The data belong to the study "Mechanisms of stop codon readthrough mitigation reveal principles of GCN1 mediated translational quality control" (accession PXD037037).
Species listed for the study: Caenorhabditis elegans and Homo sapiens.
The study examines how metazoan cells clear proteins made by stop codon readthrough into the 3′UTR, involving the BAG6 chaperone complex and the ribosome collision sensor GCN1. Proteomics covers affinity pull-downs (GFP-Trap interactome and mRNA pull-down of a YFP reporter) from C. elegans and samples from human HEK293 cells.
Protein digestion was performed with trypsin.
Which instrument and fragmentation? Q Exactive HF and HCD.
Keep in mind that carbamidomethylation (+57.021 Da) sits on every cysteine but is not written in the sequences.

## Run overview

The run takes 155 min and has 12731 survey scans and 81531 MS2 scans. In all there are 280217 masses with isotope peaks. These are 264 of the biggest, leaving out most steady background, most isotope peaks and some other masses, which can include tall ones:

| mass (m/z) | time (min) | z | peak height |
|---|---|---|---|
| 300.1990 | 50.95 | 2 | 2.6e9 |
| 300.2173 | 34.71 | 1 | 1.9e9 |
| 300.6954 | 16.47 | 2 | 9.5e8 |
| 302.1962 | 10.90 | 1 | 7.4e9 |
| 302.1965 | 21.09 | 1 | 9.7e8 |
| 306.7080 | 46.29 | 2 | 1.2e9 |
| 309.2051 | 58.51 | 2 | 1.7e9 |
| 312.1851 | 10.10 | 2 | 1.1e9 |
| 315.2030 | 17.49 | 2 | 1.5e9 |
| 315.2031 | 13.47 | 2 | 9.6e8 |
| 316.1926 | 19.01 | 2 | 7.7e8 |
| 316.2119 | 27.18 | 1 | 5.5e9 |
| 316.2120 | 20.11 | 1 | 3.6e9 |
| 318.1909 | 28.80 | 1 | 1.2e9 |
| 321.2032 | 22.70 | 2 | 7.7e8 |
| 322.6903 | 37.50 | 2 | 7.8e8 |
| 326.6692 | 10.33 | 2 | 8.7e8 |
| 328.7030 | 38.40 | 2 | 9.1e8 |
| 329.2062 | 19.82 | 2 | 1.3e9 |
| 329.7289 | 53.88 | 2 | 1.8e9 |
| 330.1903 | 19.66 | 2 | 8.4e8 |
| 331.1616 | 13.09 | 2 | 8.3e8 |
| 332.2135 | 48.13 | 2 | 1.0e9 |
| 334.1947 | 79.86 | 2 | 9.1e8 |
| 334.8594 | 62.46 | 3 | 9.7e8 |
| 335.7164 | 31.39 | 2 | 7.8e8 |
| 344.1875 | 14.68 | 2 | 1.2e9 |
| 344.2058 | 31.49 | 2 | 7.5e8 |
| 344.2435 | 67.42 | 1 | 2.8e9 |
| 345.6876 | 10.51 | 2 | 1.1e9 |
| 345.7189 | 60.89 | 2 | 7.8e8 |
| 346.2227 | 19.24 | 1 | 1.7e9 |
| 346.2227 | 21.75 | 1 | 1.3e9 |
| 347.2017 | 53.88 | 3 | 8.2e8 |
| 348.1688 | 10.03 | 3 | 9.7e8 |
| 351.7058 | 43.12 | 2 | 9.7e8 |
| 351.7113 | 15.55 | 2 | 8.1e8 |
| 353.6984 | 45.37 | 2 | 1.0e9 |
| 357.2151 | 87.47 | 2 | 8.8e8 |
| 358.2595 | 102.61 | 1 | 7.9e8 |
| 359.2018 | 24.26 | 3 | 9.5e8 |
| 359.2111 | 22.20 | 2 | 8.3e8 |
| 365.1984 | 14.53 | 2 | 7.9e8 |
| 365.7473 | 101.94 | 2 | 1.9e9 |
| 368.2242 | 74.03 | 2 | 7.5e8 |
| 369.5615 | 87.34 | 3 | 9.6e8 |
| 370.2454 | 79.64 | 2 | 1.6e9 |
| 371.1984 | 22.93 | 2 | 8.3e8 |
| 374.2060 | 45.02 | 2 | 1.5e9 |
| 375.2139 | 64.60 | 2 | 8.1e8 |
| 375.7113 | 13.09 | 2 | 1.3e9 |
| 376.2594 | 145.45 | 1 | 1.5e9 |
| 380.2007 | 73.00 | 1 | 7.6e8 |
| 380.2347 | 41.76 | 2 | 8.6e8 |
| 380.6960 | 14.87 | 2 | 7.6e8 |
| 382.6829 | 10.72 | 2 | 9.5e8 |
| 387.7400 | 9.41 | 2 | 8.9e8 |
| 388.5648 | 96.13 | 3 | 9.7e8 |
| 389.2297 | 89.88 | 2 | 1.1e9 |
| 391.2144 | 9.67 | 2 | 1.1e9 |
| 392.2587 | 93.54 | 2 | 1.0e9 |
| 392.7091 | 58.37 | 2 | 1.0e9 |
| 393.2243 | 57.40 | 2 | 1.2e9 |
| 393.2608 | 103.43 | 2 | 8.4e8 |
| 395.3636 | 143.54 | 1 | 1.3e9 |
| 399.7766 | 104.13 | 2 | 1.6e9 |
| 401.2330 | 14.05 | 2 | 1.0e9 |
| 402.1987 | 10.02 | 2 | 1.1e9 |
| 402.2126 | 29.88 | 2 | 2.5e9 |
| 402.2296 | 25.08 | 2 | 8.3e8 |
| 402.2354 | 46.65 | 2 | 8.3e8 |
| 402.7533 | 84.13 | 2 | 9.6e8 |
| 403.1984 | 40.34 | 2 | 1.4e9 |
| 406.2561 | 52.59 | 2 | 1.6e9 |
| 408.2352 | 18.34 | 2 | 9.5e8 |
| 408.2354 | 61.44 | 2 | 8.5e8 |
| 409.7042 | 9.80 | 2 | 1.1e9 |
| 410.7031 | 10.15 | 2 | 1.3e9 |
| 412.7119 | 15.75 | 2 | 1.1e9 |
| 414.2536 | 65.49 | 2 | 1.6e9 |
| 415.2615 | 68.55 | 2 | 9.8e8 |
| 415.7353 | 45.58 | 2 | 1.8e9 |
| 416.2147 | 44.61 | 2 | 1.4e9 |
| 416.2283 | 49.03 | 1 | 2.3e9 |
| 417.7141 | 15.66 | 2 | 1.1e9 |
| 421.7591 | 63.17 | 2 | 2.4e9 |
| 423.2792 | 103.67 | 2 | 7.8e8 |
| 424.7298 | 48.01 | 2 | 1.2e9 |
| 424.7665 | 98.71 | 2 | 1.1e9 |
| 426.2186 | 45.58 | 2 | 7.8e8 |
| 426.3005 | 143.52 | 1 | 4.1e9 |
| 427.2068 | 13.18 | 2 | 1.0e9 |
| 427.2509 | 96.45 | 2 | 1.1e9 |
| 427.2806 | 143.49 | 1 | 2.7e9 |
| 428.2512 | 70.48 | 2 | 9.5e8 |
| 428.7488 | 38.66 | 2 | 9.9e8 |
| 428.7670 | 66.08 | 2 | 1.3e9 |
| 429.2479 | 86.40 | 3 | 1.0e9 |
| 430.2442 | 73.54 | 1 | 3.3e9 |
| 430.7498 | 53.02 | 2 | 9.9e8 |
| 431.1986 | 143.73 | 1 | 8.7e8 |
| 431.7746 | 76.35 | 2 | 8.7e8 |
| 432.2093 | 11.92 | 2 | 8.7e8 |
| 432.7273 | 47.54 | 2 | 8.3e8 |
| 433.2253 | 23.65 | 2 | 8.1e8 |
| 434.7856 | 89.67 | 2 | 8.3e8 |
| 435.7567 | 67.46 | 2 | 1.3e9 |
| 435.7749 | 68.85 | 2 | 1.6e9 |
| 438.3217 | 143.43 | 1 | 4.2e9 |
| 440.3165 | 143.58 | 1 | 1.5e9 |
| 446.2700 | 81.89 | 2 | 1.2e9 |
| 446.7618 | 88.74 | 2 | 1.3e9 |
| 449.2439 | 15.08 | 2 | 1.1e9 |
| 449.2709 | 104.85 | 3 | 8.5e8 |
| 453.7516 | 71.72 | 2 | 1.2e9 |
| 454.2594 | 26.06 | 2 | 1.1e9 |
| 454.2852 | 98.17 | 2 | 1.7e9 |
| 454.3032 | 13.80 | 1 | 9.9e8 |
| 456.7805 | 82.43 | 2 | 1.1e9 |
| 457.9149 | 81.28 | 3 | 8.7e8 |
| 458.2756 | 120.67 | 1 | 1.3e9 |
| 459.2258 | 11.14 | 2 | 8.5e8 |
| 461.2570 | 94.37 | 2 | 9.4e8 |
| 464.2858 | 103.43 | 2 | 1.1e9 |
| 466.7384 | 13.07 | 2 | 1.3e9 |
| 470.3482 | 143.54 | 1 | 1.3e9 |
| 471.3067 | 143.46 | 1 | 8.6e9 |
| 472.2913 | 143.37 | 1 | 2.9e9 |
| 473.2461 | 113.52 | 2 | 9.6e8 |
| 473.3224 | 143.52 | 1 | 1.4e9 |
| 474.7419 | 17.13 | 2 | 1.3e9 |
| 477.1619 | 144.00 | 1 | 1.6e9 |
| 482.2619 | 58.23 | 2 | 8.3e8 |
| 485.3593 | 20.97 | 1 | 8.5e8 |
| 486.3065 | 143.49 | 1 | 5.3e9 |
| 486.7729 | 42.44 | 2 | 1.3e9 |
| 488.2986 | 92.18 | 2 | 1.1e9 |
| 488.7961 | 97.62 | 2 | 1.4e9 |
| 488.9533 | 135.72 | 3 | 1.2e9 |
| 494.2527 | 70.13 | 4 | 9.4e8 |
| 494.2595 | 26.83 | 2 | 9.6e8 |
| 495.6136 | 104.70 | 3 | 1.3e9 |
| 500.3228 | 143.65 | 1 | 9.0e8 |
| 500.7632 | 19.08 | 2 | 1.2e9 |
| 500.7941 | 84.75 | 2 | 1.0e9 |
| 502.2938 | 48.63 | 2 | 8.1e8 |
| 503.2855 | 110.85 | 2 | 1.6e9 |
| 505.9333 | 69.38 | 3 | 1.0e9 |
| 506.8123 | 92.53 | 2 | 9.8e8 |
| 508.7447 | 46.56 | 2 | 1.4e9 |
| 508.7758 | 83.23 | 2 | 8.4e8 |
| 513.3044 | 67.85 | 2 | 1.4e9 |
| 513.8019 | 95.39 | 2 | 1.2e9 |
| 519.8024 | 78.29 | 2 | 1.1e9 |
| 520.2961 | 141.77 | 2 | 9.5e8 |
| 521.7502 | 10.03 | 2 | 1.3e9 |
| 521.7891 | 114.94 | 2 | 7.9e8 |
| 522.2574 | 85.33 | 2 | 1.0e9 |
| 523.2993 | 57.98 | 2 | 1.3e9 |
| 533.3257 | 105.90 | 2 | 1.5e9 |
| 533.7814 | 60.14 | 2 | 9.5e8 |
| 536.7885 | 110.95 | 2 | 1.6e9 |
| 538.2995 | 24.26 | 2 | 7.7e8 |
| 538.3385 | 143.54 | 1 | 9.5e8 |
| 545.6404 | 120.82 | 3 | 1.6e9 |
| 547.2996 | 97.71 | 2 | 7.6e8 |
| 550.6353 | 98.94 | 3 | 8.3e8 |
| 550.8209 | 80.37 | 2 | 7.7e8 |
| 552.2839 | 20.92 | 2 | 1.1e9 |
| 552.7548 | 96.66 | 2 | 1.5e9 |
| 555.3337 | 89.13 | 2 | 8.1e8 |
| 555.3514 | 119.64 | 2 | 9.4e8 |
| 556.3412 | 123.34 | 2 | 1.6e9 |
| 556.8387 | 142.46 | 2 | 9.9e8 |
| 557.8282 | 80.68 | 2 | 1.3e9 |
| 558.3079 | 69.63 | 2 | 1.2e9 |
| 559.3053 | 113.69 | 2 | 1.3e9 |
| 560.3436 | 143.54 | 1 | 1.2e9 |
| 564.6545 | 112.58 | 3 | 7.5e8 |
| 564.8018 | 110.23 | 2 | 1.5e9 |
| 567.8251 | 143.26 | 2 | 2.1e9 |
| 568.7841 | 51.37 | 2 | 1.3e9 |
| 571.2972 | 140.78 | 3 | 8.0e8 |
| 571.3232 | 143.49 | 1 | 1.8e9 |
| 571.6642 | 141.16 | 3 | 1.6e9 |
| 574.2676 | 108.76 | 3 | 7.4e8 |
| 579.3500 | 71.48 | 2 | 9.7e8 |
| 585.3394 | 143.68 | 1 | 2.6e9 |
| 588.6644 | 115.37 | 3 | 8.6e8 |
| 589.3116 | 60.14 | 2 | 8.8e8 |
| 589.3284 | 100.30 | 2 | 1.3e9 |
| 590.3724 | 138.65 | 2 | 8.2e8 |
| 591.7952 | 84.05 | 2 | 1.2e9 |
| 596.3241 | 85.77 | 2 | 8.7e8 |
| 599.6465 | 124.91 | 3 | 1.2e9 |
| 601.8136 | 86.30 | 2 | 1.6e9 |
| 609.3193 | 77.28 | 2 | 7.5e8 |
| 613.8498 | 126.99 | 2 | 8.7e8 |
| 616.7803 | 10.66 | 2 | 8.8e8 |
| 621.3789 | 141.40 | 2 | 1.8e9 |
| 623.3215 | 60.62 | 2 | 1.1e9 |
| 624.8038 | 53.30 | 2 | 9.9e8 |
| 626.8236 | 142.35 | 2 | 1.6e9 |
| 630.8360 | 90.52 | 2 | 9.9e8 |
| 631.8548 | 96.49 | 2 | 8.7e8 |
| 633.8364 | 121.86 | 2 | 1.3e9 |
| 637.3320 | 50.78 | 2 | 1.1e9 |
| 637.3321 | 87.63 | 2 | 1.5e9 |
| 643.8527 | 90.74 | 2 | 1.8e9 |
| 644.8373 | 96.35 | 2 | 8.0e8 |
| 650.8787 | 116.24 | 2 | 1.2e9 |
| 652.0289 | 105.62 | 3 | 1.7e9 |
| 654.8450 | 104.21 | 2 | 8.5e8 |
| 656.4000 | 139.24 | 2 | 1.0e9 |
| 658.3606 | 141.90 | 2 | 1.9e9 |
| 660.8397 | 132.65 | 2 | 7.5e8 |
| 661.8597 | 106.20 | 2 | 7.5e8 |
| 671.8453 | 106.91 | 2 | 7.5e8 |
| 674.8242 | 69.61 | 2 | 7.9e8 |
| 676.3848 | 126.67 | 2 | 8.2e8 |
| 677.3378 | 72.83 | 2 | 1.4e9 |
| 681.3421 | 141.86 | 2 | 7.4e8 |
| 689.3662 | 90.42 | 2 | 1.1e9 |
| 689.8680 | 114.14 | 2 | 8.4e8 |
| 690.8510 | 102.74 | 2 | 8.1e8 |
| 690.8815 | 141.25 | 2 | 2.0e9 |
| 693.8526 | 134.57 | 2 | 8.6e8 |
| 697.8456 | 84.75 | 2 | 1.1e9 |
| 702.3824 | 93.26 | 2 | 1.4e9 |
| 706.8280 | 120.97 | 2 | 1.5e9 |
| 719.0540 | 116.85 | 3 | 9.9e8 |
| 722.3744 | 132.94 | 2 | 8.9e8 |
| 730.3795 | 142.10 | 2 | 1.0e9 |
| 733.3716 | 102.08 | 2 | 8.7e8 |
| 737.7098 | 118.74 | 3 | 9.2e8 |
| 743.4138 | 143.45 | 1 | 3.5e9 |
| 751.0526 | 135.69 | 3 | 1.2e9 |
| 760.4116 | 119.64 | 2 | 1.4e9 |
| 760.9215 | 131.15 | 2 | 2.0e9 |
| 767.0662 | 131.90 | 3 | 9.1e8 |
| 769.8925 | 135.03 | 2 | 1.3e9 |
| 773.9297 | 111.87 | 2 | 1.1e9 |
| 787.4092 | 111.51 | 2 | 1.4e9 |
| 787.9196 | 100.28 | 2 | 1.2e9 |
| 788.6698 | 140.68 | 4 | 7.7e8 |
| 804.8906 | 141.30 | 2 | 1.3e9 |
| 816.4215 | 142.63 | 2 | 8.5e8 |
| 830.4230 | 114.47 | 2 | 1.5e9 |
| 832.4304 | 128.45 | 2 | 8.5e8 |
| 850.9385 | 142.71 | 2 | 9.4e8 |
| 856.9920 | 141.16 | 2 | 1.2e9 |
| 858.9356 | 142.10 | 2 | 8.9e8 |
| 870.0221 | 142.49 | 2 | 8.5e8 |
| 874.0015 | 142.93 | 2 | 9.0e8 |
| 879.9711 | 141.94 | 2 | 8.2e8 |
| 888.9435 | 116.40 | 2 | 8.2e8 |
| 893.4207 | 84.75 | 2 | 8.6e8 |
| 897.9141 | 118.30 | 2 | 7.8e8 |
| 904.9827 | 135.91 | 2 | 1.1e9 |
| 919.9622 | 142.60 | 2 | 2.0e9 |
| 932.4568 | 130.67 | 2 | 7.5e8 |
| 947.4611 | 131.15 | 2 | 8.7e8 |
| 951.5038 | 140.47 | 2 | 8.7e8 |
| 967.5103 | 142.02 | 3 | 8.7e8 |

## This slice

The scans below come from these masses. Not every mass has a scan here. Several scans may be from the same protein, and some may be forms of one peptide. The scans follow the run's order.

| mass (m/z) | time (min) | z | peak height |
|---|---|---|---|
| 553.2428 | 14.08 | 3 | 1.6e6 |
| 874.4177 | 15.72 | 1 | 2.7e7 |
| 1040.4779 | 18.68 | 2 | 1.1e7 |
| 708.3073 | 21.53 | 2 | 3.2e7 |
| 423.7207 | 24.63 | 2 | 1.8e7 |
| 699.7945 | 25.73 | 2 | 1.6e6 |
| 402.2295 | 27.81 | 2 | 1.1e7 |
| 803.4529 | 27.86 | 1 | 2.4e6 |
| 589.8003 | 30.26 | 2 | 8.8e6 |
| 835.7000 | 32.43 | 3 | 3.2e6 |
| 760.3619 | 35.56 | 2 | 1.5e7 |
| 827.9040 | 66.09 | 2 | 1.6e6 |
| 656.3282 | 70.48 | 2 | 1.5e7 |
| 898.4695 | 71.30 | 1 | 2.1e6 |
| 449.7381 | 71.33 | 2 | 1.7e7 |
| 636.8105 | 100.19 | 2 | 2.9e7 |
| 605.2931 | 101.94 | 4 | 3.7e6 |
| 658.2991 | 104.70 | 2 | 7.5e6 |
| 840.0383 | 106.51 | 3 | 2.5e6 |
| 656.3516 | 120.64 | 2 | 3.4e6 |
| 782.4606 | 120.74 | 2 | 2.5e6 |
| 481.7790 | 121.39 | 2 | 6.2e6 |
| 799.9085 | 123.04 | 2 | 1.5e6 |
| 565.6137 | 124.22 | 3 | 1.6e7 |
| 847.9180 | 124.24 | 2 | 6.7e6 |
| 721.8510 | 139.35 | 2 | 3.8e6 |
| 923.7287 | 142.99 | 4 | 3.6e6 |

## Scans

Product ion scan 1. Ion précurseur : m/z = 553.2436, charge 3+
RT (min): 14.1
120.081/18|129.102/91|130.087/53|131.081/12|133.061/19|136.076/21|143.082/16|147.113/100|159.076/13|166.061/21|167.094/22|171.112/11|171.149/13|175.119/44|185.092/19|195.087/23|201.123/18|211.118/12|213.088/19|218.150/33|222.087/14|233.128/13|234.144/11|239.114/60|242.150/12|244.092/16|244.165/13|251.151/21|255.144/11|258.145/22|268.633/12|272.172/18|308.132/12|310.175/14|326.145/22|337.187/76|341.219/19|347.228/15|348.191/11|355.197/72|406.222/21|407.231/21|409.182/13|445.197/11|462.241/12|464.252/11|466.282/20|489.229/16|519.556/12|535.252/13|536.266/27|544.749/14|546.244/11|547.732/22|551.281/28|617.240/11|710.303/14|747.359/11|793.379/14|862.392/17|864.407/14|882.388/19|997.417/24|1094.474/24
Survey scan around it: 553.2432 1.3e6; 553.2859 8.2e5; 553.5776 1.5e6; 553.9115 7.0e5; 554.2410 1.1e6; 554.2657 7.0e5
Annotation: y1 +K 147.113, y2 +Y 310.175, y3 +P 407.231, y4 +G 464.252, y5 +S 551.281, y8 +SED 882.388, y9 +D 997.417, y10 +P 1094.474, y10^2 547.732, y13^2 +STH 710.303, y14^3 +H 519.556, b2 +TH 239.114, b3 +S 326.145, y1-H2O 129.102, y1-NH3 130.087, b3-H2O 308.132, b4-H2O 409.182, b5-H2O 546.244, b12-H2O^2 617.240, a2 211.118, immonium Y 136.076
Peptide candidates:
  THSTHPDSEDSGPYK - 99%

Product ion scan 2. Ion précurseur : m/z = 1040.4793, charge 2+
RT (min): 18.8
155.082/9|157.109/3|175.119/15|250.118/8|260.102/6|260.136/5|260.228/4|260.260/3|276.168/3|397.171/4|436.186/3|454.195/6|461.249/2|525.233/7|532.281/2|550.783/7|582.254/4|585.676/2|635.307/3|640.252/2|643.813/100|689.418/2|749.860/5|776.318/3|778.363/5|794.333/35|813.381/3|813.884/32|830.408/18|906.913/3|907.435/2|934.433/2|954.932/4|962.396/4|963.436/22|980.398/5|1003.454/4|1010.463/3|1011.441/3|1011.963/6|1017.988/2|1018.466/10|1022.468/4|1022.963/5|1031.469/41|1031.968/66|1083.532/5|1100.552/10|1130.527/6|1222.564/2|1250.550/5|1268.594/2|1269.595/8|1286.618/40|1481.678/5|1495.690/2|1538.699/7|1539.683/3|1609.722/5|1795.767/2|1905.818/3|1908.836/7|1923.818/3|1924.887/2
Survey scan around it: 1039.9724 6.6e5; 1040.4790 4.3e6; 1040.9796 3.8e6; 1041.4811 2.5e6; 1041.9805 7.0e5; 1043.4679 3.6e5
Annotation: y1 +R 175.119, y2 +T 276.168, y4 +GQ 461.249, y5 +A 532.281, y8 +P[+15.9949]GQ 830.408, y11 +GGR 1100.552, y11^2 550.783, y13 +GE 1286.618, y13^2 643.813, y15^2 +PD 749.860, y16^2 +G 778.363, y17^2 +A 813.884, y19^2 +GE 906.913, y20^2 +P[+15.9949] 963.436, y21^2 +P 1011.963, b2 +GP 155.082, b5 +P[+15.9949]GE 454.195, b6 +A 525.233, b7 +G 582.254, b9 +PD 794.333, b11 +GE 980.398, b14 +GGR 1250.550, b21 1905.818, y1-H2O 157.109, y8-NH3 813.381, y11-NH3 1083.532, y13-H2O 1268.594, y13-NH3 1269.595, y13-NH3^2 635.307, y15-NH3 1481.678, y16-NH3 1538.699, y17-NH3 1609.722, y19-NH3 1795.767, y20-NH3 1908.836, y20-NH3^2 954.932, y21-NH3^2 1003.454, b3-H2O 250.118, b5-H2O 436.186, b9-H2O 776.318, b11-H2O 962.396, parent-H2O^2 1031.469, parent-NH3^2 1031.968, int. PP[+15.9949]GE 397.171
Peptide candidates:
  GPP[+15.9949]GEAGPDGEGGRP[+15.9949]GQAGQTR - 75%

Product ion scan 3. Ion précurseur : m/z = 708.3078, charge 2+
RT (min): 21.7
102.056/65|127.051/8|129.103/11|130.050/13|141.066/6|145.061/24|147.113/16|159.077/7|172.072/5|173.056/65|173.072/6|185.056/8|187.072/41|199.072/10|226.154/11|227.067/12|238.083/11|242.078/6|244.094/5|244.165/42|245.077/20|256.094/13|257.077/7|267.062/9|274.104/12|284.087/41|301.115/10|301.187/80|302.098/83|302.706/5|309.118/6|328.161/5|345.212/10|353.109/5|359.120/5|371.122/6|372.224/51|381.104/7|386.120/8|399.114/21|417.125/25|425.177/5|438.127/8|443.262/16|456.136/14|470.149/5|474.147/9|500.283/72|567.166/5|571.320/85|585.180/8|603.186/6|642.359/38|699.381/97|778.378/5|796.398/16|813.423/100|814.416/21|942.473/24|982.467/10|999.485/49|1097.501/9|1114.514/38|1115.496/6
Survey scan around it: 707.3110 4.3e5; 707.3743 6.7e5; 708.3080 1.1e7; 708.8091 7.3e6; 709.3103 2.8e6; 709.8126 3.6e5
Annotation: y1 +K 147.113, y2 +P 244.165, y3 +G 301.187, y4 +A 372.224, y5 +A 443.262, y6 +G 500.283, y7 +A 571.320, y8 +A 642.359, y9 +G 699.381, y10 +N 813.423, y11 +E 942.473, y12 +G 999.485, y13 +D 1114.514, b2 +DG 173.056, b3 +E 302.098, b4 +D 417.125, b5 +G 474.147, b6 +E 603.186, y1-H2O 129.103, y2-H2O 226.154, y10-NH3 796.398, y12-NH3 982.467, b3-H2O 284.087, b4-H2O 399.114, b5-H2O 456.136, b6-H2O 585.180, a2 145.061, a3 274.104, int. GE-CO 159.077, int. NG 172.072, int. GE 187.072, int. ED-H2O 227.067, int. EN 244.094, int. ED 245.077, int. GEN 301.115, int. GEDG 359.120, immonium E 102.056
Peptide candidates:
  DGEDGENGAAGAAGPK - 99%

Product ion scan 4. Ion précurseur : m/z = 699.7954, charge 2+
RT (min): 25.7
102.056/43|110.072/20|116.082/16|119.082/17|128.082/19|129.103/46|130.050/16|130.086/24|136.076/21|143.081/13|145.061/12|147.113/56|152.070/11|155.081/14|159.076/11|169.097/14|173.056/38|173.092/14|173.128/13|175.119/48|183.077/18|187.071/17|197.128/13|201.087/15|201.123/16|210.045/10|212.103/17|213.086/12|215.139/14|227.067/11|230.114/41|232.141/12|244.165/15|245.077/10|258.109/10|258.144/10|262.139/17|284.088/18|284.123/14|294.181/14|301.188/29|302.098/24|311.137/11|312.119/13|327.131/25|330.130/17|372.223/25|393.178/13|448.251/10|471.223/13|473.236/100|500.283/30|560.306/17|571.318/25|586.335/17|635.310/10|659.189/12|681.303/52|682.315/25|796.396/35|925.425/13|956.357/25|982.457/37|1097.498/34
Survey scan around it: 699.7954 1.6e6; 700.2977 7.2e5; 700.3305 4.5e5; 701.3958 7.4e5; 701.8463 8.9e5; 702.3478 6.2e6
Relative to scan 3, the neutral mass is about 17.02 Da lighter. Shared peaks include scan 3's b2, b3, y1, y2, y3, y4, y6 and y7. Shifted by that mass: scan 3's y10 to 796.396, y12 to 982.457, y13 to 1097.498.
Annotation: y1 +K 147.113, y2 +P 244.165, y3 +G 301.188, y4 +A 372.223, y6 +GA 500.283, y7 +A 571.318, y10 +N[-17.0265]GA 796.396, y11 +E 925.425, y12 +G 982.457, y13 +D 1097.498, b2 +DG 173.056, b3 +E 302.098, y1-H2O 129.103, y1-NH3 130.086, b3-H2O 284.088, a2 145.061, immonium E 102.056
Peptide candidates:
  DGEDGEN[-17.0265]GAAGAAGPK - 70%

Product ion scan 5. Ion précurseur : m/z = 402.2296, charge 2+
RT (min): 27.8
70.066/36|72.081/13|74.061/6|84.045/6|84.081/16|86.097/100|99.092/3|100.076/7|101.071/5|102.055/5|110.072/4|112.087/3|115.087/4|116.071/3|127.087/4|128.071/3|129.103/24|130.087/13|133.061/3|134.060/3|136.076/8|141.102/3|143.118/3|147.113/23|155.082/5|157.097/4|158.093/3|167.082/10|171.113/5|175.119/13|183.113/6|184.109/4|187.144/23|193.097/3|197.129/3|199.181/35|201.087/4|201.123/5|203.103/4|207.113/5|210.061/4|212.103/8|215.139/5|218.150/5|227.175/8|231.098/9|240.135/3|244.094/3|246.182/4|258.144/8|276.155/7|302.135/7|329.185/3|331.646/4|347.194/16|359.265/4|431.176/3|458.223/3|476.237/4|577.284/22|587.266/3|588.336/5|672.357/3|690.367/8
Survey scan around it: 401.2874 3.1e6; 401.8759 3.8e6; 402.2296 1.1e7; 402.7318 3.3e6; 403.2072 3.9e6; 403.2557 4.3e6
Annotation: y1 +K 147.113, y2 +E 276.155, y3 +A 347.194, y4 +E 476.237, y5 +T 577.284, y6 +L 690.367, b2 +LL 227.175, y1-H2O 129.103, y1-NH3 130.087, y2-H2O 258.144, y3-H2O 329.185, y4-H2O 458.223, y6-H2O 672.357, a2 199.181, int. LT-CO 187.144, int. LT-H2O 197.129, int. EA 201.087, int. TE-CO 203.103, int. LT 215.139, int. TE 231.098, int. TEA 302.135, int. TEAE 431.176, immonium T 74.061, immonium E-H2O 84.045, immonium K-NH3 84.081, immonium L/I 86.097, immonium E 102.055
Peptide candidates:
  LLTEAEK - 98%

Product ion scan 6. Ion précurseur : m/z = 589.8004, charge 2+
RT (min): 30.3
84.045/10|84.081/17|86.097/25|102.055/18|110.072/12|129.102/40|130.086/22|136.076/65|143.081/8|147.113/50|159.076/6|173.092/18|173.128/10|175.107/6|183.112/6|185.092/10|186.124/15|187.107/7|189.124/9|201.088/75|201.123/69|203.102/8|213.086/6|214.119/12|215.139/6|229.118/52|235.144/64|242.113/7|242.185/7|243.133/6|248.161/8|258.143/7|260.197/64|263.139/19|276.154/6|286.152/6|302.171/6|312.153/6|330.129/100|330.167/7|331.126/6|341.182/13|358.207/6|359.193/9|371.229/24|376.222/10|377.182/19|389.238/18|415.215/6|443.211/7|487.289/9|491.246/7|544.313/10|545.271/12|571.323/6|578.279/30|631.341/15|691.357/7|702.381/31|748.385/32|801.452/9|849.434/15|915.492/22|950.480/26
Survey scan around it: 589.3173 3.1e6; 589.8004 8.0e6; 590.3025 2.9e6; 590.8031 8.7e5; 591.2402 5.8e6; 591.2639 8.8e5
Annotation: y1 +K 147.113, y2 +T 248.161, y3 +Q 376.222, y4 +D 491.246, y5 +S 578.279, y6 +I 691.357, y7 +G 748.385, y8 +T 849.434, y9 +T 950.480, b2 +VE 229.118, b3 +T 330.167, y1-H2O 129.102, y1-NH3 130.086, y3-H2O 358.207, y3-NH3 359.193, b3-H2O 312.153, a2 201.123, a3 302.171, int. GIS 258.143, int. SDQ 331.126, immonium E-H2O 84.045, immonium K-NH3 84.081, immonium L/I 86.097, immonium E 102.055
Peptide candidates:
  VETTGISDQTK - 99%

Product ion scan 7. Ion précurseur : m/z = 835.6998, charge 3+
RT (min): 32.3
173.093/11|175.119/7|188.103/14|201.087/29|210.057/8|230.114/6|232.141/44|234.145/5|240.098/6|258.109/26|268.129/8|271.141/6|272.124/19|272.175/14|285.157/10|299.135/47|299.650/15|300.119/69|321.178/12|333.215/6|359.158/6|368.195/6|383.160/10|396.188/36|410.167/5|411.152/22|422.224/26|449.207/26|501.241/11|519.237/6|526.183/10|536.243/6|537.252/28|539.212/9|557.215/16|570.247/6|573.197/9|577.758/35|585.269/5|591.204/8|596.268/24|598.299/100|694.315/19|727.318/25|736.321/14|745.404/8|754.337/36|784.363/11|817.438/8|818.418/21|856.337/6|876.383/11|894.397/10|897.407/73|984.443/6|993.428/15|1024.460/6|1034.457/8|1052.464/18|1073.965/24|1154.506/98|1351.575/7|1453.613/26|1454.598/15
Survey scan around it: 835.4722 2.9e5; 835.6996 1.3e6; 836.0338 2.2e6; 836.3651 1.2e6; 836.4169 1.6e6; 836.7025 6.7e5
Annotation: y1 +R 175.119, y2 +G 232.141, y5 +GPD 501.241, y6 +P 598.299, y6^2 299.650, y8 +GE 784.363, y9 +P[+15.9949] 897.407, y9^2 449.207, y10 +S 984.443, y12 +P[+15.9949]G 1154.506, y12^2 577.758, y15 +P[+15.9949]GE 1453.613, y15^2 727.318, y18^2 +P[+15.9949]GQ 876.383, y22^2 1073.965, b3 +SAP[+15.9949] 272.124, b4 +S 359.158, b8 754.337, b11 +P[+15.9949]GQ 1052.464, b14 +P[+15.9949]GE 1351.575, b8-H2O 736.321, b11-H2O 1034.457, int. P[+15.9949]S-CO 173.093, int. P[+15.9949]S 201.087, int. P[+15.9949]GS-H2O 240.098, int. P[+15.9949]GS 258.109, int. PP[+15.9949]G 268.129, int. P[+15.9949]GQ 299.135, int. P[+15.9949]GE 300.119, int. PP[+15.9949]GQ 396.188, int. P[+15.9949]SPP[+15.9949]GQ 596.268
Peptide candidates:
  SAP[+15.9949]SPP[+15.9949]GQP[+15.9949]GQP[+15.9949]GEP[+15.9949]GSP[+15.9949]GEPGPDGR - 35%

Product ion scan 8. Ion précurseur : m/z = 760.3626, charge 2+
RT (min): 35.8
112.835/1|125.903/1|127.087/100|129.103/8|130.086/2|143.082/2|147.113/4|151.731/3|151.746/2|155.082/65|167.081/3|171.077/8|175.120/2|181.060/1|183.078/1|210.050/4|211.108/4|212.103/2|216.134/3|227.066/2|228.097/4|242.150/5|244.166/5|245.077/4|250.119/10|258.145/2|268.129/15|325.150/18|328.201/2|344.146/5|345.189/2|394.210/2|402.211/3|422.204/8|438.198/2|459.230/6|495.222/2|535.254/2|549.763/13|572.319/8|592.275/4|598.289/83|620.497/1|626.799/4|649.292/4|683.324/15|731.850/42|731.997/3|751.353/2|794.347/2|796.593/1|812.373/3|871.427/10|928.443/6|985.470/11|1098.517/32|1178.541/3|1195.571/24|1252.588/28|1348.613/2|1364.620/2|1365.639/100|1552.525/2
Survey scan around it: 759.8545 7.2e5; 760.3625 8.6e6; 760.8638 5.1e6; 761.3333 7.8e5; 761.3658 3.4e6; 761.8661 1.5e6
Annotation: y1 +R 175.120, y3 +P[+15.9949]G 345.189, y4 +G 402.211, y5 +G 459.230, y6 +L 572.319, y9 +P[+15.9949]GE 871.427, y10 +G 928.443, y11 +G 985.470, y12 +P[+15.9949] 1098.517, y12^2 549.763, y13 +P 1195.571, y13^2 598.289, y14 +G 1252.588, y14^2 626.799, y15 +P[+15.9949] 1365.639, y15^2 683.324, y16^2 +P 731.850, b2 +GP 155.082, b3 +P[+15.9949] 268.129, b4 +G 325.150, b5 +P 422.204, b6 +P[+15.9949] 535.254, b7 +G 592.275, b8 +G 649.292, y13-NH3 1178.541, y15-NH3 1348.613, b3-H2O 250.119, a2 127.087, a5 394.210, parent-H2O^2 751.353, int. P[+15.9949]G-CO 143.082, int. P[+15.9949]G 171.077, int. PP[+15.9949] 211.108, int. P[+15.9949]GG 228.097, int. P[+15.9949]GPP[+15.9949]G 438.198, int. P[+15.9949]GPP[+15.9949]GG 495.222
Peptide candidates:
  GPP[+15.9949]GPP[+15.9949]GGP[+15.9949]GELGGP[+15.9949]GR - 75%

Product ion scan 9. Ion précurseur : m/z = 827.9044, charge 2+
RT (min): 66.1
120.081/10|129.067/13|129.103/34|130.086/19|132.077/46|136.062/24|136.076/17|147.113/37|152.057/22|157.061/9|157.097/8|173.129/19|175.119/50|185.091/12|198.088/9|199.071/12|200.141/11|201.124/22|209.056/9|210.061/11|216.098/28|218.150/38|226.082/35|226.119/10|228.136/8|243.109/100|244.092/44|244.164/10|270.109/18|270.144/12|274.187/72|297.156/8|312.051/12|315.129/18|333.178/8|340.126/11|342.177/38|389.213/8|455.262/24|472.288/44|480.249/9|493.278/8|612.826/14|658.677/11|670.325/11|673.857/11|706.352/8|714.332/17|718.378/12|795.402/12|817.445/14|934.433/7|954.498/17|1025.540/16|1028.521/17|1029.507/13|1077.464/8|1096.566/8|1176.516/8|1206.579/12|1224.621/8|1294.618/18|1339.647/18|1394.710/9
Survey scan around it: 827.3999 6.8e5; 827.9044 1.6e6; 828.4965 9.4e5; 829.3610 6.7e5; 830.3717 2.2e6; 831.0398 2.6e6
Annotation: y1 +R 175.119, y2 +V 274.187, y3 +D 389.213, y6 +LTD 718.378, y7 +V 817.445, y8 +H 954.498, y9 +A 1025.540, y10 +A 1096.566, y12 +GA 1224.621, y12^2 612.826, y13 +N[+0.9840] 1339.647, y13^2 670.325, b2 +NE 244.092, b3 +A 315.129, b2-H2O 226.082, a2 216.098
Peptide candidates:
  NEAN[+0.9840]GAAAHVLTDDVR as its M+1 isotope - 90%

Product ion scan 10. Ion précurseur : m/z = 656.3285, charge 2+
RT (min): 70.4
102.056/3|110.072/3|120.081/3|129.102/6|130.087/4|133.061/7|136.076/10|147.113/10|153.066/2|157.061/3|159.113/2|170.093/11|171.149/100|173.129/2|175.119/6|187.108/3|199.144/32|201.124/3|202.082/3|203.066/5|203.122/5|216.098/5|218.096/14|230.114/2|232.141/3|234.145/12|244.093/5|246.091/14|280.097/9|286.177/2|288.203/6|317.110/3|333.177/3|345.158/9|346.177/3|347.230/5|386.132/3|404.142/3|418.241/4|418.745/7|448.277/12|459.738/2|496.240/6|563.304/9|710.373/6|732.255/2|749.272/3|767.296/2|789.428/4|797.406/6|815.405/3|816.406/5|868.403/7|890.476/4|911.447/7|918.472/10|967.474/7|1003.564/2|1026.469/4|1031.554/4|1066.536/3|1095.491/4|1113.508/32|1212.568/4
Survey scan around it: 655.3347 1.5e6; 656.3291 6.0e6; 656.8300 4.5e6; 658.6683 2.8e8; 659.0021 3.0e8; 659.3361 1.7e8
Annotation: y1 +K 147.113, y2 +S 234.145, y3 +L 347.230, y4 +T 448.277, y5 +D 563.304, y6 +F 710.373, y7 +S 797.406, y8 +N 911.447, y9 +D 1026.469, y10 +S 1113.508, y11 +V 1212.568, b2 +VV 199.144, b3 +S 286.177, y1-H2O 129.102, y1-NH3 130.087, y10-H2O 1095.491, a2 171.149, int. VS-CO 159.113, int. LS-CO 173.129, int. VS 187.108, int. LS 201.124, int. NS 202.082, int. SD 203.066, int. SDN 317.110, int. SDNS 404.142, immonium F 120.081
Peptide candidates:
  VVSDNSFDTLSK - 99%
Likely co-fragmented peptide: NMVVGESVYGEK (2+, m/z 656.32): b2 246.091, y3 333.177, b3 345.158, y4 496.240, y8 868.403, y9 967.474, y10 1066.536

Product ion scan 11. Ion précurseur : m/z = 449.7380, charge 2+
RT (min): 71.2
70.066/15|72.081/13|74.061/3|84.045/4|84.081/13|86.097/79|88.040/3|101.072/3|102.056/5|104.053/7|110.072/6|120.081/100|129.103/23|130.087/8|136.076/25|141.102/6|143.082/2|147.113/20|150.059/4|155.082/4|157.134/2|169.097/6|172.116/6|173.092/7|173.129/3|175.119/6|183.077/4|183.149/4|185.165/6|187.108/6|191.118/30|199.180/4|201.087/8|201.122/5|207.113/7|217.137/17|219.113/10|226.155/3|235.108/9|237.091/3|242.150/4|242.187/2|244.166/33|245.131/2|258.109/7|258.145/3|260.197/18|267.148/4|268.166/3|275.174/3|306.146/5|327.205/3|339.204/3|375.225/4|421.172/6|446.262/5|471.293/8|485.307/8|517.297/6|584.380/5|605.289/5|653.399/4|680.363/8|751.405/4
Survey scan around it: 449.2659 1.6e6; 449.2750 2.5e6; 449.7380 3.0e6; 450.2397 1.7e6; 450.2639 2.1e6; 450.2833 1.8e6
Annotation: y1 +K 147.113, y2 +L 260.197, y3 +D 375.225, y4 +A 446.262, y5 +A 517.297, y6 +Y 680.363, y7 +A 751.405, b2 +FA 219.113, y1-H2O 129.103, y1-NH3 130.087, y2-H2O 242.187, a2 191.118, int. AA 143.082, int. AY-CO 207.113, int. AY 235.108, int. AAD 258.109, int. AYA 306.146, int. YAAD 421.172, immonium K-NH3 84.081, immonium L/I 86.097, immonium D 88.040, immonium F 120.081, immonium Y 136.076
Peptide candidates:
  FAYAADLK - 99%

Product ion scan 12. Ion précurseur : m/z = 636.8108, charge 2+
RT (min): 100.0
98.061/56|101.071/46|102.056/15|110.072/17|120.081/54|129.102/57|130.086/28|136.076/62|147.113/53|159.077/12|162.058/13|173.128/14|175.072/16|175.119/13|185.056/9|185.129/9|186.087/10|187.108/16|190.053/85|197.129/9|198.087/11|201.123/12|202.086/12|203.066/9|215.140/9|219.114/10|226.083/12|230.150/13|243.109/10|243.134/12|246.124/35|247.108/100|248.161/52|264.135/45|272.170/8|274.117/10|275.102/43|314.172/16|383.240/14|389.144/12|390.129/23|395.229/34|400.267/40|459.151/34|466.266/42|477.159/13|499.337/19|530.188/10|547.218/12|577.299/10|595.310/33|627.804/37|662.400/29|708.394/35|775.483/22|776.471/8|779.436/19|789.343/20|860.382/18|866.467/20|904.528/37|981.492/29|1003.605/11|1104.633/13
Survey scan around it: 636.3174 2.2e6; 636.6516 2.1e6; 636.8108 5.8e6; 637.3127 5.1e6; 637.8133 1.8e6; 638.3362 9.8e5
Annotation: y1 +K 147.113, y2 +T 248.161, y3 +F 395.229, y4 +A 466.266, y5 +E 595.310, y6 +L 708.394, y7 +A 779.436, y8 +S 866.467, y9 +D 981.492, y1-H2O 129.102, y1-NH3 130.086, y2-H2O 230.150, y5-H2O 577.299, b2-H2O 274.117, b2-NH3 275.102, b3-H2O 389.144, b3-NH3 390.129, b4-NH3 477.159, b5-H2O 547.218, b7-H2O 789.343, b8-H2O 860.382, a1 101.071, a2 264.135, parent-H2O^2 627.804, int. SA 159.077, int. DS-CO 175.072, int. DS-H2O 185.056, int. AL 185.129, int. DS 203.066, int. LE-CO 215.140, int. AF 219.114, int. LE 243.134, int. ALE 314.172, immonium E 102.056, immonium F 120.081, immonium Y 136.076
Peptide candidates:
  QYDSALEAFTK - 99%

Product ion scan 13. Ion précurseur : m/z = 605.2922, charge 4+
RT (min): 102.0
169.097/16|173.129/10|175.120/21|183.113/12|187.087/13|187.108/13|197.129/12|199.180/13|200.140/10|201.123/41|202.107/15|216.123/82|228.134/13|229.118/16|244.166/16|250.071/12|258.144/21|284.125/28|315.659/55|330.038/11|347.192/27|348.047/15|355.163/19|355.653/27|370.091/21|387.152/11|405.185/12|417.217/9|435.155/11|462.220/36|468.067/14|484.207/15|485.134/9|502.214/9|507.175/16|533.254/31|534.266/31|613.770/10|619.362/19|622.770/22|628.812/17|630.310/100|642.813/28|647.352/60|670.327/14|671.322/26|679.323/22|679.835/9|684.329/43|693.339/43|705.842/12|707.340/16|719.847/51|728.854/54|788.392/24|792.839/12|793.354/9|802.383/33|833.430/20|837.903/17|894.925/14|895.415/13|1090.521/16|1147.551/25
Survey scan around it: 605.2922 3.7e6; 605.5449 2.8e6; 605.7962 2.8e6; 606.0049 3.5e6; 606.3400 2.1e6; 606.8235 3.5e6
Annotation: y3 +AEK 347.192, y4 +D 462.220, y5 +A 533.254, y6 +P 630.310, y6^2 315.659, y15^2 793.354, b4 534.266, b5 +L 647.352, b6 +W 833.430, b6^2 417.217, b8 +QE 1090.521, b9 +G 1147.551, b10^2 +H 642.813, b11^2 +T 693.339, b12^2 +A 728.854, b13^2 +F 802.383, b14^2 +A 837.903, b15^2 +N 894.925, y2-H2O 258.144, b11-H2O^2 684.329, b12-H2O^2 719.847, int. PA 169.097, int. PAD 284.125, int. PADA 355.163, int. ADAE 387.152, int. PADAE 484.207
Peptide candidates:
  TREFLWQEGHTAFANPADAEK - 99%

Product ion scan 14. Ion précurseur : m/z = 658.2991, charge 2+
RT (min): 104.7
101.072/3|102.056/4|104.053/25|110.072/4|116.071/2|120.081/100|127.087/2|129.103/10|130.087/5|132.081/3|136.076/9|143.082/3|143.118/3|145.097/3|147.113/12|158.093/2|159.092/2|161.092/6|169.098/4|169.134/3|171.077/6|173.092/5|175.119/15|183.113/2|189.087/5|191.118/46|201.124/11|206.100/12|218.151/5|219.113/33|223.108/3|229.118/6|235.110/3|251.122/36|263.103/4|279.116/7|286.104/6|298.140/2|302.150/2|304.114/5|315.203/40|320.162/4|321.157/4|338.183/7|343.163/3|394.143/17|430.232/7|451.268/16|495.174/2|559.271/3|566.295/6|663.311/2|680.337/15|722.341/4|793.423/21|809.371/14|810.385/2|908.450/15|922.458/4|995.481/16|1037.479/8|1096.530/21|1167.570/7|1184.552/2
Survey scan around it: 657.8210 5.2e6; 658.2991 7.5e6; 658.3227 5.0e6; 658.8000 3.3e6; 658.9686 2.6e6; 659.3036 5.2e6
Annotation: y1 +K 147.113, y2 +A 218.151, y3 +P 315.203, y4 +D 430.232, y5 +E 559.271, y6 +Y 722.341, y7 +S 809.371, y8 +I 922.458, y9 +D 1037.479, y10 +F 1184.552, b2 +MF 279.116, b3 +D 394.143, y1-H2O 129.103, y1-NH3 130.087, y2-NH3 201.124, a2 251.122, int. PA 169.098, int. DI 229.118, int. FD-CO 235.110, int. FD 263.103, int. SYED 495.174, immonium E 102.056, immonium M 104.053, immonium F 120.081, immonium Y 136.076
Peptide candidates:
  MFDISYEDPAK - 99%

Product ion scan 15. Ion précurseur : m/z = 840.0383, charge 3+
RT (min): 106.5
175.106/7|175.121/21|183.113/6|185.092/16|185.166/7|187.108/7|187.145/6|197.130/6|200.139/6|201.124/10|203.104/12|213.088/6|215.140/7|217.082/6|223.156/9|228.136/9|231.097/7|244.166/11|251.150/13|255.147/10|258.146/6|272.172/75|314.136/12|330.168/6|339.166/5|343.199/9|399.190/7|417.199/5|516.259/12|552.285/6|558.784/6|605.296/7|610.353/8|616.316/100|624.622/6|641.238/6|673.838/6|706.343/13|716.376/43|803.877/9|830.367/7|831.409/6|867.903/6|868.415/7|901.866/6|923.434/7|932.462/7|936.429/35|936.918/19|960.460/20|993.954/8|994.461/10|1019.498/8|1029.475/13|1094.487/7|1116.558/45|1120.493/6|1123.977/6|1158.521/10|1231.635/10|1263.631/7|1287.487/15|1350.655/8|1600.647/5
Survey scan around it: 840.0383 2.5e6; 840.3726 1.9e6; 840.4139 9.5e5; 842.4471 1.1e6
Annotation: y1 +R 175.121, y2 +P 272.172, y6 716.376, y7 +D 831.409, y10 +PFR 1231.635, y10^2 616.316, y11^2 +D 673.838, y13^2 +ME 803.877, y14^2 +Q 867.903, y15^2 +H 936.429, y16^2 +D 993.954, y17^2 +A 1029.475, y19^2 +EE 1158.521, b2 +TT 203.104, b11 1287.487, b15^2 901.866, b19^2 1123.977, y2-NH3 255.147, y9-H2O 1116.558, y9-H2O^2 558.784, b2-H2O 185.092, b3-H2O 314.136, a2 175.106, int. DP 213.088, int. TE 231.097, int. DPFR 516.259, y16^2 M+1 994.461
Peptide candidates:
  TTEEADHQMEDPFRDPFAEPR - 99%

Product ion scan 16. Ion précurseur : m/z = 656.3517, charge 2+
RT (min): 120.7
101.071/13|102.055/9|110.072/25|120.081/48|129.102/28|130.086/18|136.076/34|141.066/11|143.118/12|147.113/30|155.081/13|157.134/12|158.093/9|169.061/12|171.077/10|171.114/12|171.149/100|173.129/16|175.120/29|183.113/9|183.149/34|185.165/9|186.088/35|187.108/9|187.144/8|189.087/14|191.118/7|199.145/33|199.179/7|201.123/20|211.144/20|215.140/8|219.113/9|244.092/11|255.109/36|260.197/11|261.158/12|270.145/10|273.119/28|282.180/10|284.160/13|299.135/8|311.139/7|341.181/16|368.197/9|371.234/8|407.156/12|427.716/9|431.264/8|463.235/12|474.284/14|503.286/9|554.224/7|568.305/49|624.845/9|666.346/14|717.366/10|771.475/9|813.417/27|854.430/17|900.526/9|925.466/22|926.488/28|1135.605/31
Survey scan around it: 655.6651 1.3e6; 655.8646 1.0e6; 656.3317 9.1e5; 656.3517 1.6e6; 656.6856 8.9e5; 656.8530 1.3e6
Annotation: y1 +K 147.113, y2 +I 260.197, y4 +DQ 503.286, y5 +Y 666.346, y6 +F 813.417, b2 +AN 186.088, b3 +S 273.119, y1-H2O 129.102, y1-NH3 130.086, b2-NH3 169.061, b3-H2O 255.109, b4-H2O 368.197, a2 158.093, int. YDQ 407.156, int. FYDQ 554.224, immonium Q 101.071, immonium F 120.081, immonium Y 136.076
Peptide candidates:
  ANSLLFYDQIK - 99%

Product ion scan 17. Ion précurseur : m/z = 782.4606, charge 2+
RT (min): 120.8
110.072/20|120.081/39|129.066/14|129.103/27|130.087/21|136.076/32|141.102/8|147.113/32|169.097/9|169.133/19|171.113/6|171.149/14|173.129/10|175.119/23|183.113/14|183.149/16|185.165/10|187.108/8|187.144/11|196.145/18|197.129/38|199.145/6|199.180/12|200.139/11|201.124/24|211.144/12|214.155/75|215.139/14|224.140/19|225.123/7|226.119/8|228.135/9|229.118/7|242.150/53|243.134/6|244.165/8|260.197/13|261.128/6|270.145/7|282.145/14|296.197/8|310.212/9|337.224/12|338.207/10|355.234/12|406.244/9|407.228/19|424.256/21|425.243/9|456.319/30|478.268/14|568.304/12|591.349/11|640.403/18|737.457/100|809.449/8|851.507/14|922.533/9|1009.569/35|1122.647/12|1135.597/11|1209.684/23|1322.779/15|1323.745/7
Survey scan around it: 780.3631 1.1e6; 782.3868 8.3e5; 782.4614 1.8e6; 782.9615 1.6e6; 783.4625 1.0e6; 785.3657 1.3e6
Annotation: y1 +K 147.113, y2 +I 260.197, y4 +PV 456.319, y6 +PS 640.403, y7 +P 737.457, y8 +N 851.507, y9 +A 922.533, y10 +S 1009.569, y11 +I 1122.647, y12 +S 1209.684, y13 +I 1322.779, b2 +QI 242.150, b3 +I 355.234, y1-H2O 129.103, y1-NH3 130.087, b2-H2O 224.140, b2-NH3 225.123, b3-H2O 337.224, b3-NH3 338.207, b4-H2O 424.256, b4-NH3 425.243, b8-H2O 809.449, a2 214.155, int. PV-CO 169.133, int. IS-CO 173.129, int. IS-H2O 183.113, int. PV 197.129, int. IS 201.124, int. PPS 282.145, int. PVI 310.212, int. PPSPV 478.268, int. PPSPVI 591.349
Peptide candidates:
  QIISISANPPSPVIK - 99%

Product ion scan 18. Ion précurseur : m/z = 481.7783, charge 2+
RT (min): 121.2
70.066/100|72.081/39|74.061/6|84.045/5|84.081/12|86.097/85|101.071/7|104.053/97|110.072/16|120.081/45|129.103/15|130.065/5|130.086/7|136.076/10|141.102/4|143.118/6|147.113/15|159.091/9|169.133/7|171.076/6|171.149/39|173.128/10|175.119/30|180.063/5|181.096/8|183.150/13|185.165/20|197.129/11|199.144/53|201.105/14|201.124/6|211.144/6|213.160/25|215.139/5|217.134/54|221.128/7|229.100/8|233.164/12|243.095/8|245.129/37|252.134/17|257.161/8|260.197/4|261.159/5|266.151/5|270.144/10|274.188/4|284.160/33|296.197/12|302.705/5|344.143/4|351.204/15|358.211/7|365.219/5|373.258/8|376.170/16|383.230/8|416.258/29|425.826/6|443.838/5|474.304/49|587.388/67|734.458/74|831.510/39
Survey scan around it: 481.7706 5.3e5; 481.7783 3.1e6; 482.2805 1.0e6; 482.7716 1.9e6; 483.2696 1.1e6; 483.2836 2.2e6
Annotation: y1 +R 175.119, y2 +V 274.188, y3 +V 373.258, y4 +T 474.304, y5 +L 587.388, y6 +F 734.458, y7 +P 831.510, y7^2 416.258, b2 +MP 229.100, b3 +F 376.170, y2-NH3 257.161, a2 201.105, int. VV-CO 171.149, int. TV-CO 173.128, int. LT-H2O 197.129, int. VV 199.144, int. TV 201.124, int. LT 215.139, int. PF-CO 217.134, int. FL-CO 233.164, int. PF 245.129, int. FL 261.159, int. PFL 358.211, immonium P 70.066, immonium V 72.081, immonium T 74.061, immonium L/I 86.097, immonium M 104.053, immonium F 120.081
Peptide candidates:
  MPFLTVVR - 99%

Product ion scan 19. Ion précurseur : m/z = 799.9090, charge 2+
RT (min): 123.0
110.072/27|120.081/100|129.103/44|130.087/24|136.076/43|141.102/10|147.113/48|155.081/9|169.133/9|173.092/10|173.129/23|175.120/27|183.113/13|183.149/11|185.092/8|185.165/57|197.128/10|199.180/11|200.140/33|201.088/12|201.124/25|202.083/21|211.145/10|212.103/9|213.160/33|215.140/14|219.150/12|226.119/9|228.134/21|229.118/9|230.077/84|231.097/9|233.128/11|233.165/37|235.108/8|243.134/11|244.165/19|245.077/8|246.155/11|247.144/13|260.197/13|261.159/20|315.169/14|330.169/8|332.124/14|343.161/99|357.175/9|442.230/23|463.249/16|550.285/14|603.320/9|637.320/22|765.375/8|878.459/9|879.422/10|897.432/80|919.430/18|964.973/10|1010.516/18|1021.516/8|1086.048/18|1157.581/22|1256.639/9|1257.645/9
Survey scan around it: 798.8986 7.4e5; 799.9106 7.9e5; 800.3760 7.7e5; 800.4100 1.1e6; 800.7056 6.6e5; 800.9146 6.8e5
Annotation: y1 +K 147.113, y5 463.249, y6 +S 550.285, y7 +S 637.320, y9 +PY 897.432, y10 +L 1010.516, y11 +F 1157.581, b2 +ND 230.077, b3 +I 343.161, b4 +V 442.230, y1-H2O 129.103, y1-NH3 130.087, y9-H2O 879.422, a2 202.083, a3 315.169, int. LP-CO 183.149, int. IV-CO 185.165, int. DI-CO 201.124, int. LP 211.145, int. IV 213.160, int. VF-CO 219.150, int. DI 229.118, int. FL-CO 233.165, int. VF 247.144, int. FL 261.159, immonium F 120.081, immonium Y 136.076
Peptide candidates:
  NDIVFLPYSSGTTGK - 99%

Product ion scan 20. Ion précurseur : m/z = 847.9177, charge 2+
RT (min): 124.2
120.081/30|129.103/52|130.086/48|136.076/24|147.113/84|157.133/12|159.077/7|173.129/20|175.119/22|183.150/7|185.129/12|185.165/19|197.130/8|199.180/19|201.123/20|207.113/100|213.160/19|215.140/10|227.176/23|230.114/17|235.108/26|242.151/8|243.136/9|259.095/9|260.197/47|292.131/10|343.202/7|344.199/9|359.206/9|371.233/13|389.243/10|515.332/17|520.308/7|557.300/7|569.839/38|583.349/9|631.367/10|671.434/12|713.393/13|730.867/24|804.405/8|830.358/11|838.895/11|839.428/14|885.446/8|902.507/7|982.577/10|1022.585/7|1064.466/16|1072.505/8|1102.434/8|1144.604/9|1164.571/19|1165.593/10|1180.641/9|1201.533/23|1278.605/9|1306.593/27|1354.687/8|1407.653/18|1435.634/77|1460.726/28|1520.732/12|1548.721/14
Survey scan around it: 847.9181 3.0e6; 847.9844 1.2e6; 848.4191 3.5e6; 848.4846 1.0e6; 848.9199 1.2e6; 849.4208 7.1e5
Annotation: y1 +K 147.113, y2 +I 260.197, y3 +E 389.243, y5 +LE 631.367, y13 1460.726, y13^2 730.867, y14^2 +F 804.405, b2 +SF 235.108, b3 +G 292.131, b10 1064.466, b12 +LE 1306.593, b13 +E 1435.634, b14 +I 1548.721, y1-H2O 129.103, y1-NH3 130.086, y3-H2O 371.233, a2 207.113, a12 1278.605, a14 1520.732, int. LE-CO 215.140, int. LE 243.136, int. EE 259.095, immonium F 120.081
Peptide candidates:
  SFGGSDLERDLEEIK - 99%

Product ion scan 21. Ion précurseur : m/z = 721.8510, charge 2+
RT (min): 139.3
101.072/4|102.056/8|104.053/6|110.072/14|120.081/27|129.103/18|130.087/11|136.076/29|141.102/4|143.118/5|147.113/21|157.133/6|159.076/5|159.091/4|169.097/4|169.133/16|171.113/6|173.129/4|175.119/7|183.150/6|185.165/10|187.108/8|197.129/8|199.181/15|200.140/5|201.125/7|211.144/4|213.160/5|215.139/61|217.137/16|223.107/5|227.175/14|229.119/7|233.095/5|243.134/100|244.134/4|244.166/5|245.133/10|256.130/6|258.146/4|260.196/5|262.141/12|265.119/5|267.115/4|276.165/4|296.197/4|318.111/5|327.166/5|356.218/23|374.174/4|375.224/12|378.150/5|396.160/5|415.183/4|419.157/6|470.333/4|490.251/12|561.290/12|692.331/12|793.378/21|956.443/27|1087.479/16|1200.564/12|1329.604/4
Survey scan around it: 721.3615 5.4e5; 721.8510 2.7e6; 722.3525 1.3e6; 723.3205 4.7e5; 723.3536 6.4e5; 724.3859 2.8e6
Annotation: y1 +K 147.113, y2 +D 262.141, y3 +L 375.224, y4 +D 490.251, y5 +A 561.290, y6 +M 692.331, y7 +T 793.378, y8 +Y 956.443, y9 +M 1087.479, y10 +L 1200.564, y11 +E 1329.604, b2 +IE 243.134, b3 +L 356.218, y1-H2O 129.103, y1-NH3 130.087, a2 215.139, int. DL-CO 201.125, int. LM-CO 217.137, int. DL 229.119, int. TM 233.095, int. LM 245.133, int. YT 265.119, int. MAD 318.111, int. ELM 374.174, int. MYT-H2O 378.150, int. MYT 396.160, int. ADLD 415.183, int. TMAD 419.157, immonium E 102.056, immonium M 104.053, immonium Y 136.076
Peptide candidates:
  IELMYTMADLDK - 99%

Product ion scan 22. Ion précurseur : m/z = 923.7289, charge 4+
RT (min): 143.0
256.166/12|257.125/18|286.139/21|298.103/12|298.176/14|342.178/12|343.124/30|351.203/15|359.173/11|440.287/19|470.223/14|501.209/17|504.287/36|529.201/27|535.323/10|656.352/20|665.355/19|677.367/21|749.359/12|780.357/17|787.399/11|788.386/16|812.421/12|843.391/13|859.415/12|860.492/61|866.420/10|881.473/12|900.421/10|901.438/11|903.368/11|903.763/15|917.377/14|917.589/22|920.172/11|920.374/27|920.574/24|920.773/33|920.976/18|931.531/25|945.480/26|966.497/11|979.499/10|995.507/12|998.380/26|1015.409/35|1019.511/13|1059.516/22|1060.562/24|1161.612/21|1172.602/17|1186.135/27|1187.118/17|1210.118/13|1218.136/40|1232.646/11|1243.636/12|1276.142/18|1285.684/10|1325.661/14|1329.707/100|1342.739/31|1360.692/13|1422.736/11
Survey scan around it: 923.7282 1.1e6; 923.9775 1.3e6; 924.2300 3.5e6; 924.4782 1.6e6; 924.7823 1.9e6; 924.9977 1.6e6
Annotation: y4 504.287, y7 +GPE 787.399, y8 +N 901.438, y10 +GT 1059.516, y11 +L 1172.602, y12 +L 1285.684, y13 +H 1422.736, y22^2 1218.136, y22^3 812.421, y25^2 +AVD 1360.692, b8 788.386, b9 +A 859.415, y4-CH4SO 440.287, y22-CH4SO^2 1186.135, b3-H2O 298.176
Peptide candidates:
  LTTESANAAIAVDPFNFSAHVLHLLGTNGPEPM[+15.9949]IK - 90%

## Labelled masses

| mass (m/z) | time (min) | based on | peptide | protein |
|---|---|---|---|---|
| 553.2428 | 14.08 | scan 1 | THSTHPDSEDSGPYK | ama-1 |
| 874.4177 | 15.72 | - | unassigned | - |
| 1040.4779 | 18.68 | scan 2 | GPP[+15.9949]GEAGPDGEGGRP[+15.9949]GQAGQTR (uncertain) | col-179, if the peptide is right |
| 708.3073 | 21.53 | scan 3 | DGEDGENGAAGAAGPK | col-179 |
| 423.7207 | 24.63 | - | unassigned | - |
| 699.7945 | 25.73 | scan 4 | DGEDGEN[-17.0265]GAAGAAGPK (uncertain) | col-179, if the peptide is right |
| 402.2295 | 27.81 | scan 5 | LLTEAEK | tomm-70 (or a close relative) |
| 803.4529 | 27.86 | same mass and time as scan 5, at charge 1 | LLTEAEK | tomm-70 (or a close relative) |
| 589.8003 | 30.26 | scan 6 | VETTGISDQTK | tomm-70 |
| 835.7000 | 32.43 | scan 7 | SAP[+15.9949]SPP[+15.9949]GQP[+15.9949]GQP[+15.9949]GEP[+15.9949]GSP[+15.9949]GEPGPDGR (only a guess) | col-179, if the peptide is right |
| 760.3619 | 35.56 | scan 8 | GPP[+15.9949]GPP[+15.9949]GGP[+15.9949]GELGGP[+15.9949]GR (uncertain) | col-179, if the peptide is right |
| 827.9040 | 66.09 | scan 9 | NEAN[+0.9840]GAAAHVLTDDVR as its M+1 isotope | ama-1 |
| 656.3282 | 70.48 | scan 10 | VVSDNSFDTLSK | lron-7 |
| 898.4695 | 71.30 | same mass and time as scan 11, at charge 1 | FAYAADLK | col-179 |
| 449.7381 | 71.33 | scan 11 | FAYAADLK | col-179 |
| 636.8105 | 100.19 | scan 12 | QYDSALEAFTK | tomm-70 |
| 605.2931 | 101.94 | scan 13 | TREFLWQEGHTAFANPADAEK | pars-1 |
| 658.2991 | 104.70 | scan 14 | MFDISYEDPAK | pars-1 |
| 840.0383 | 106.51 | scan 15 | TTEEADHQMEDPFRDPFAEPR | gldi-2 |
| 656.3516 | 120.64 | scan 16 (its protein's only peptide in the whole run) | ANSLLFYDQIK | ttc-17 (rests on one peptide) |
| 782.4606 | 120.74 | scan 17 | QIISISANPPSPVIK | acs-7 |
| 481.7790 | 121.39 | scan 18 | MPFLTVVR | lron-7 |
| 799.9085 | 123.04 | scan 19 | NDIVFLPYSSGTTGK | acs-7 |
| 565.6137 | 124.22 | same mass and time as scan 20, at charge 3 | SFGGSDLERDLEEIK | tomm-70 |
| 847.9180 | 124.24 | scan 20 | SFGGSDLERDLEEIK | tomm-70 |
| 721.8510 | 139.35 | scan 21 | IELMYTMADLDK | tomm-70 |
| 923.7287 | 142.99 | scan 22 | LTTESANAAIAVDPFNFSAHVLHLLGTNGPEPM[+15.9949]IK | tomm-70 |

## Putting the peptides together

- Scans 1 and 9: 2 peptides of DNA-directed RNA polymerase II subunit RPB1 (ama-1, P16356). These scans cover residues 287-302 and 599-613 of its 1856 residues.
- Scans 3 and 11: 2 peptides of Nematode cuticle collagen N-terminal domain-containing protein (col-179, O17642). These scans cover residues 7-14 and 253-268 of its 283 residues. Scans 2, 4, 7 and 8 may belong here too.
- Scans 5, 6, 12, 20, 21 and 22: 6 peptides of Mitochondrial import receptor subunit tomm-70 (tomm-70, Q02335). These scans cover residues 2-12, 34-48, 59-69, 306-317, 383-389 and 489-523 of its 569 residues. 1 of the peptides could also come from a close relative.
- Scans 10 and 18: 2 peptides of LRRCT domain-containing protein (lron-7, A0A4V0IJI7). These scans cover residues 314-325 and 429-436 of its 633 residues.
- Scans 13 and 14: 2 peptides of proline--tRNA ligase (pars-1, Q22620). These scans cover residues 239-259 and 326-336 of its 581 residues.
- Scans 17 and 19: 2 peptides of Acyl-CoA synthetase 7 (acs-7, Q17577). These scans cover residues 143-157 and 178-192 of its 540 residues.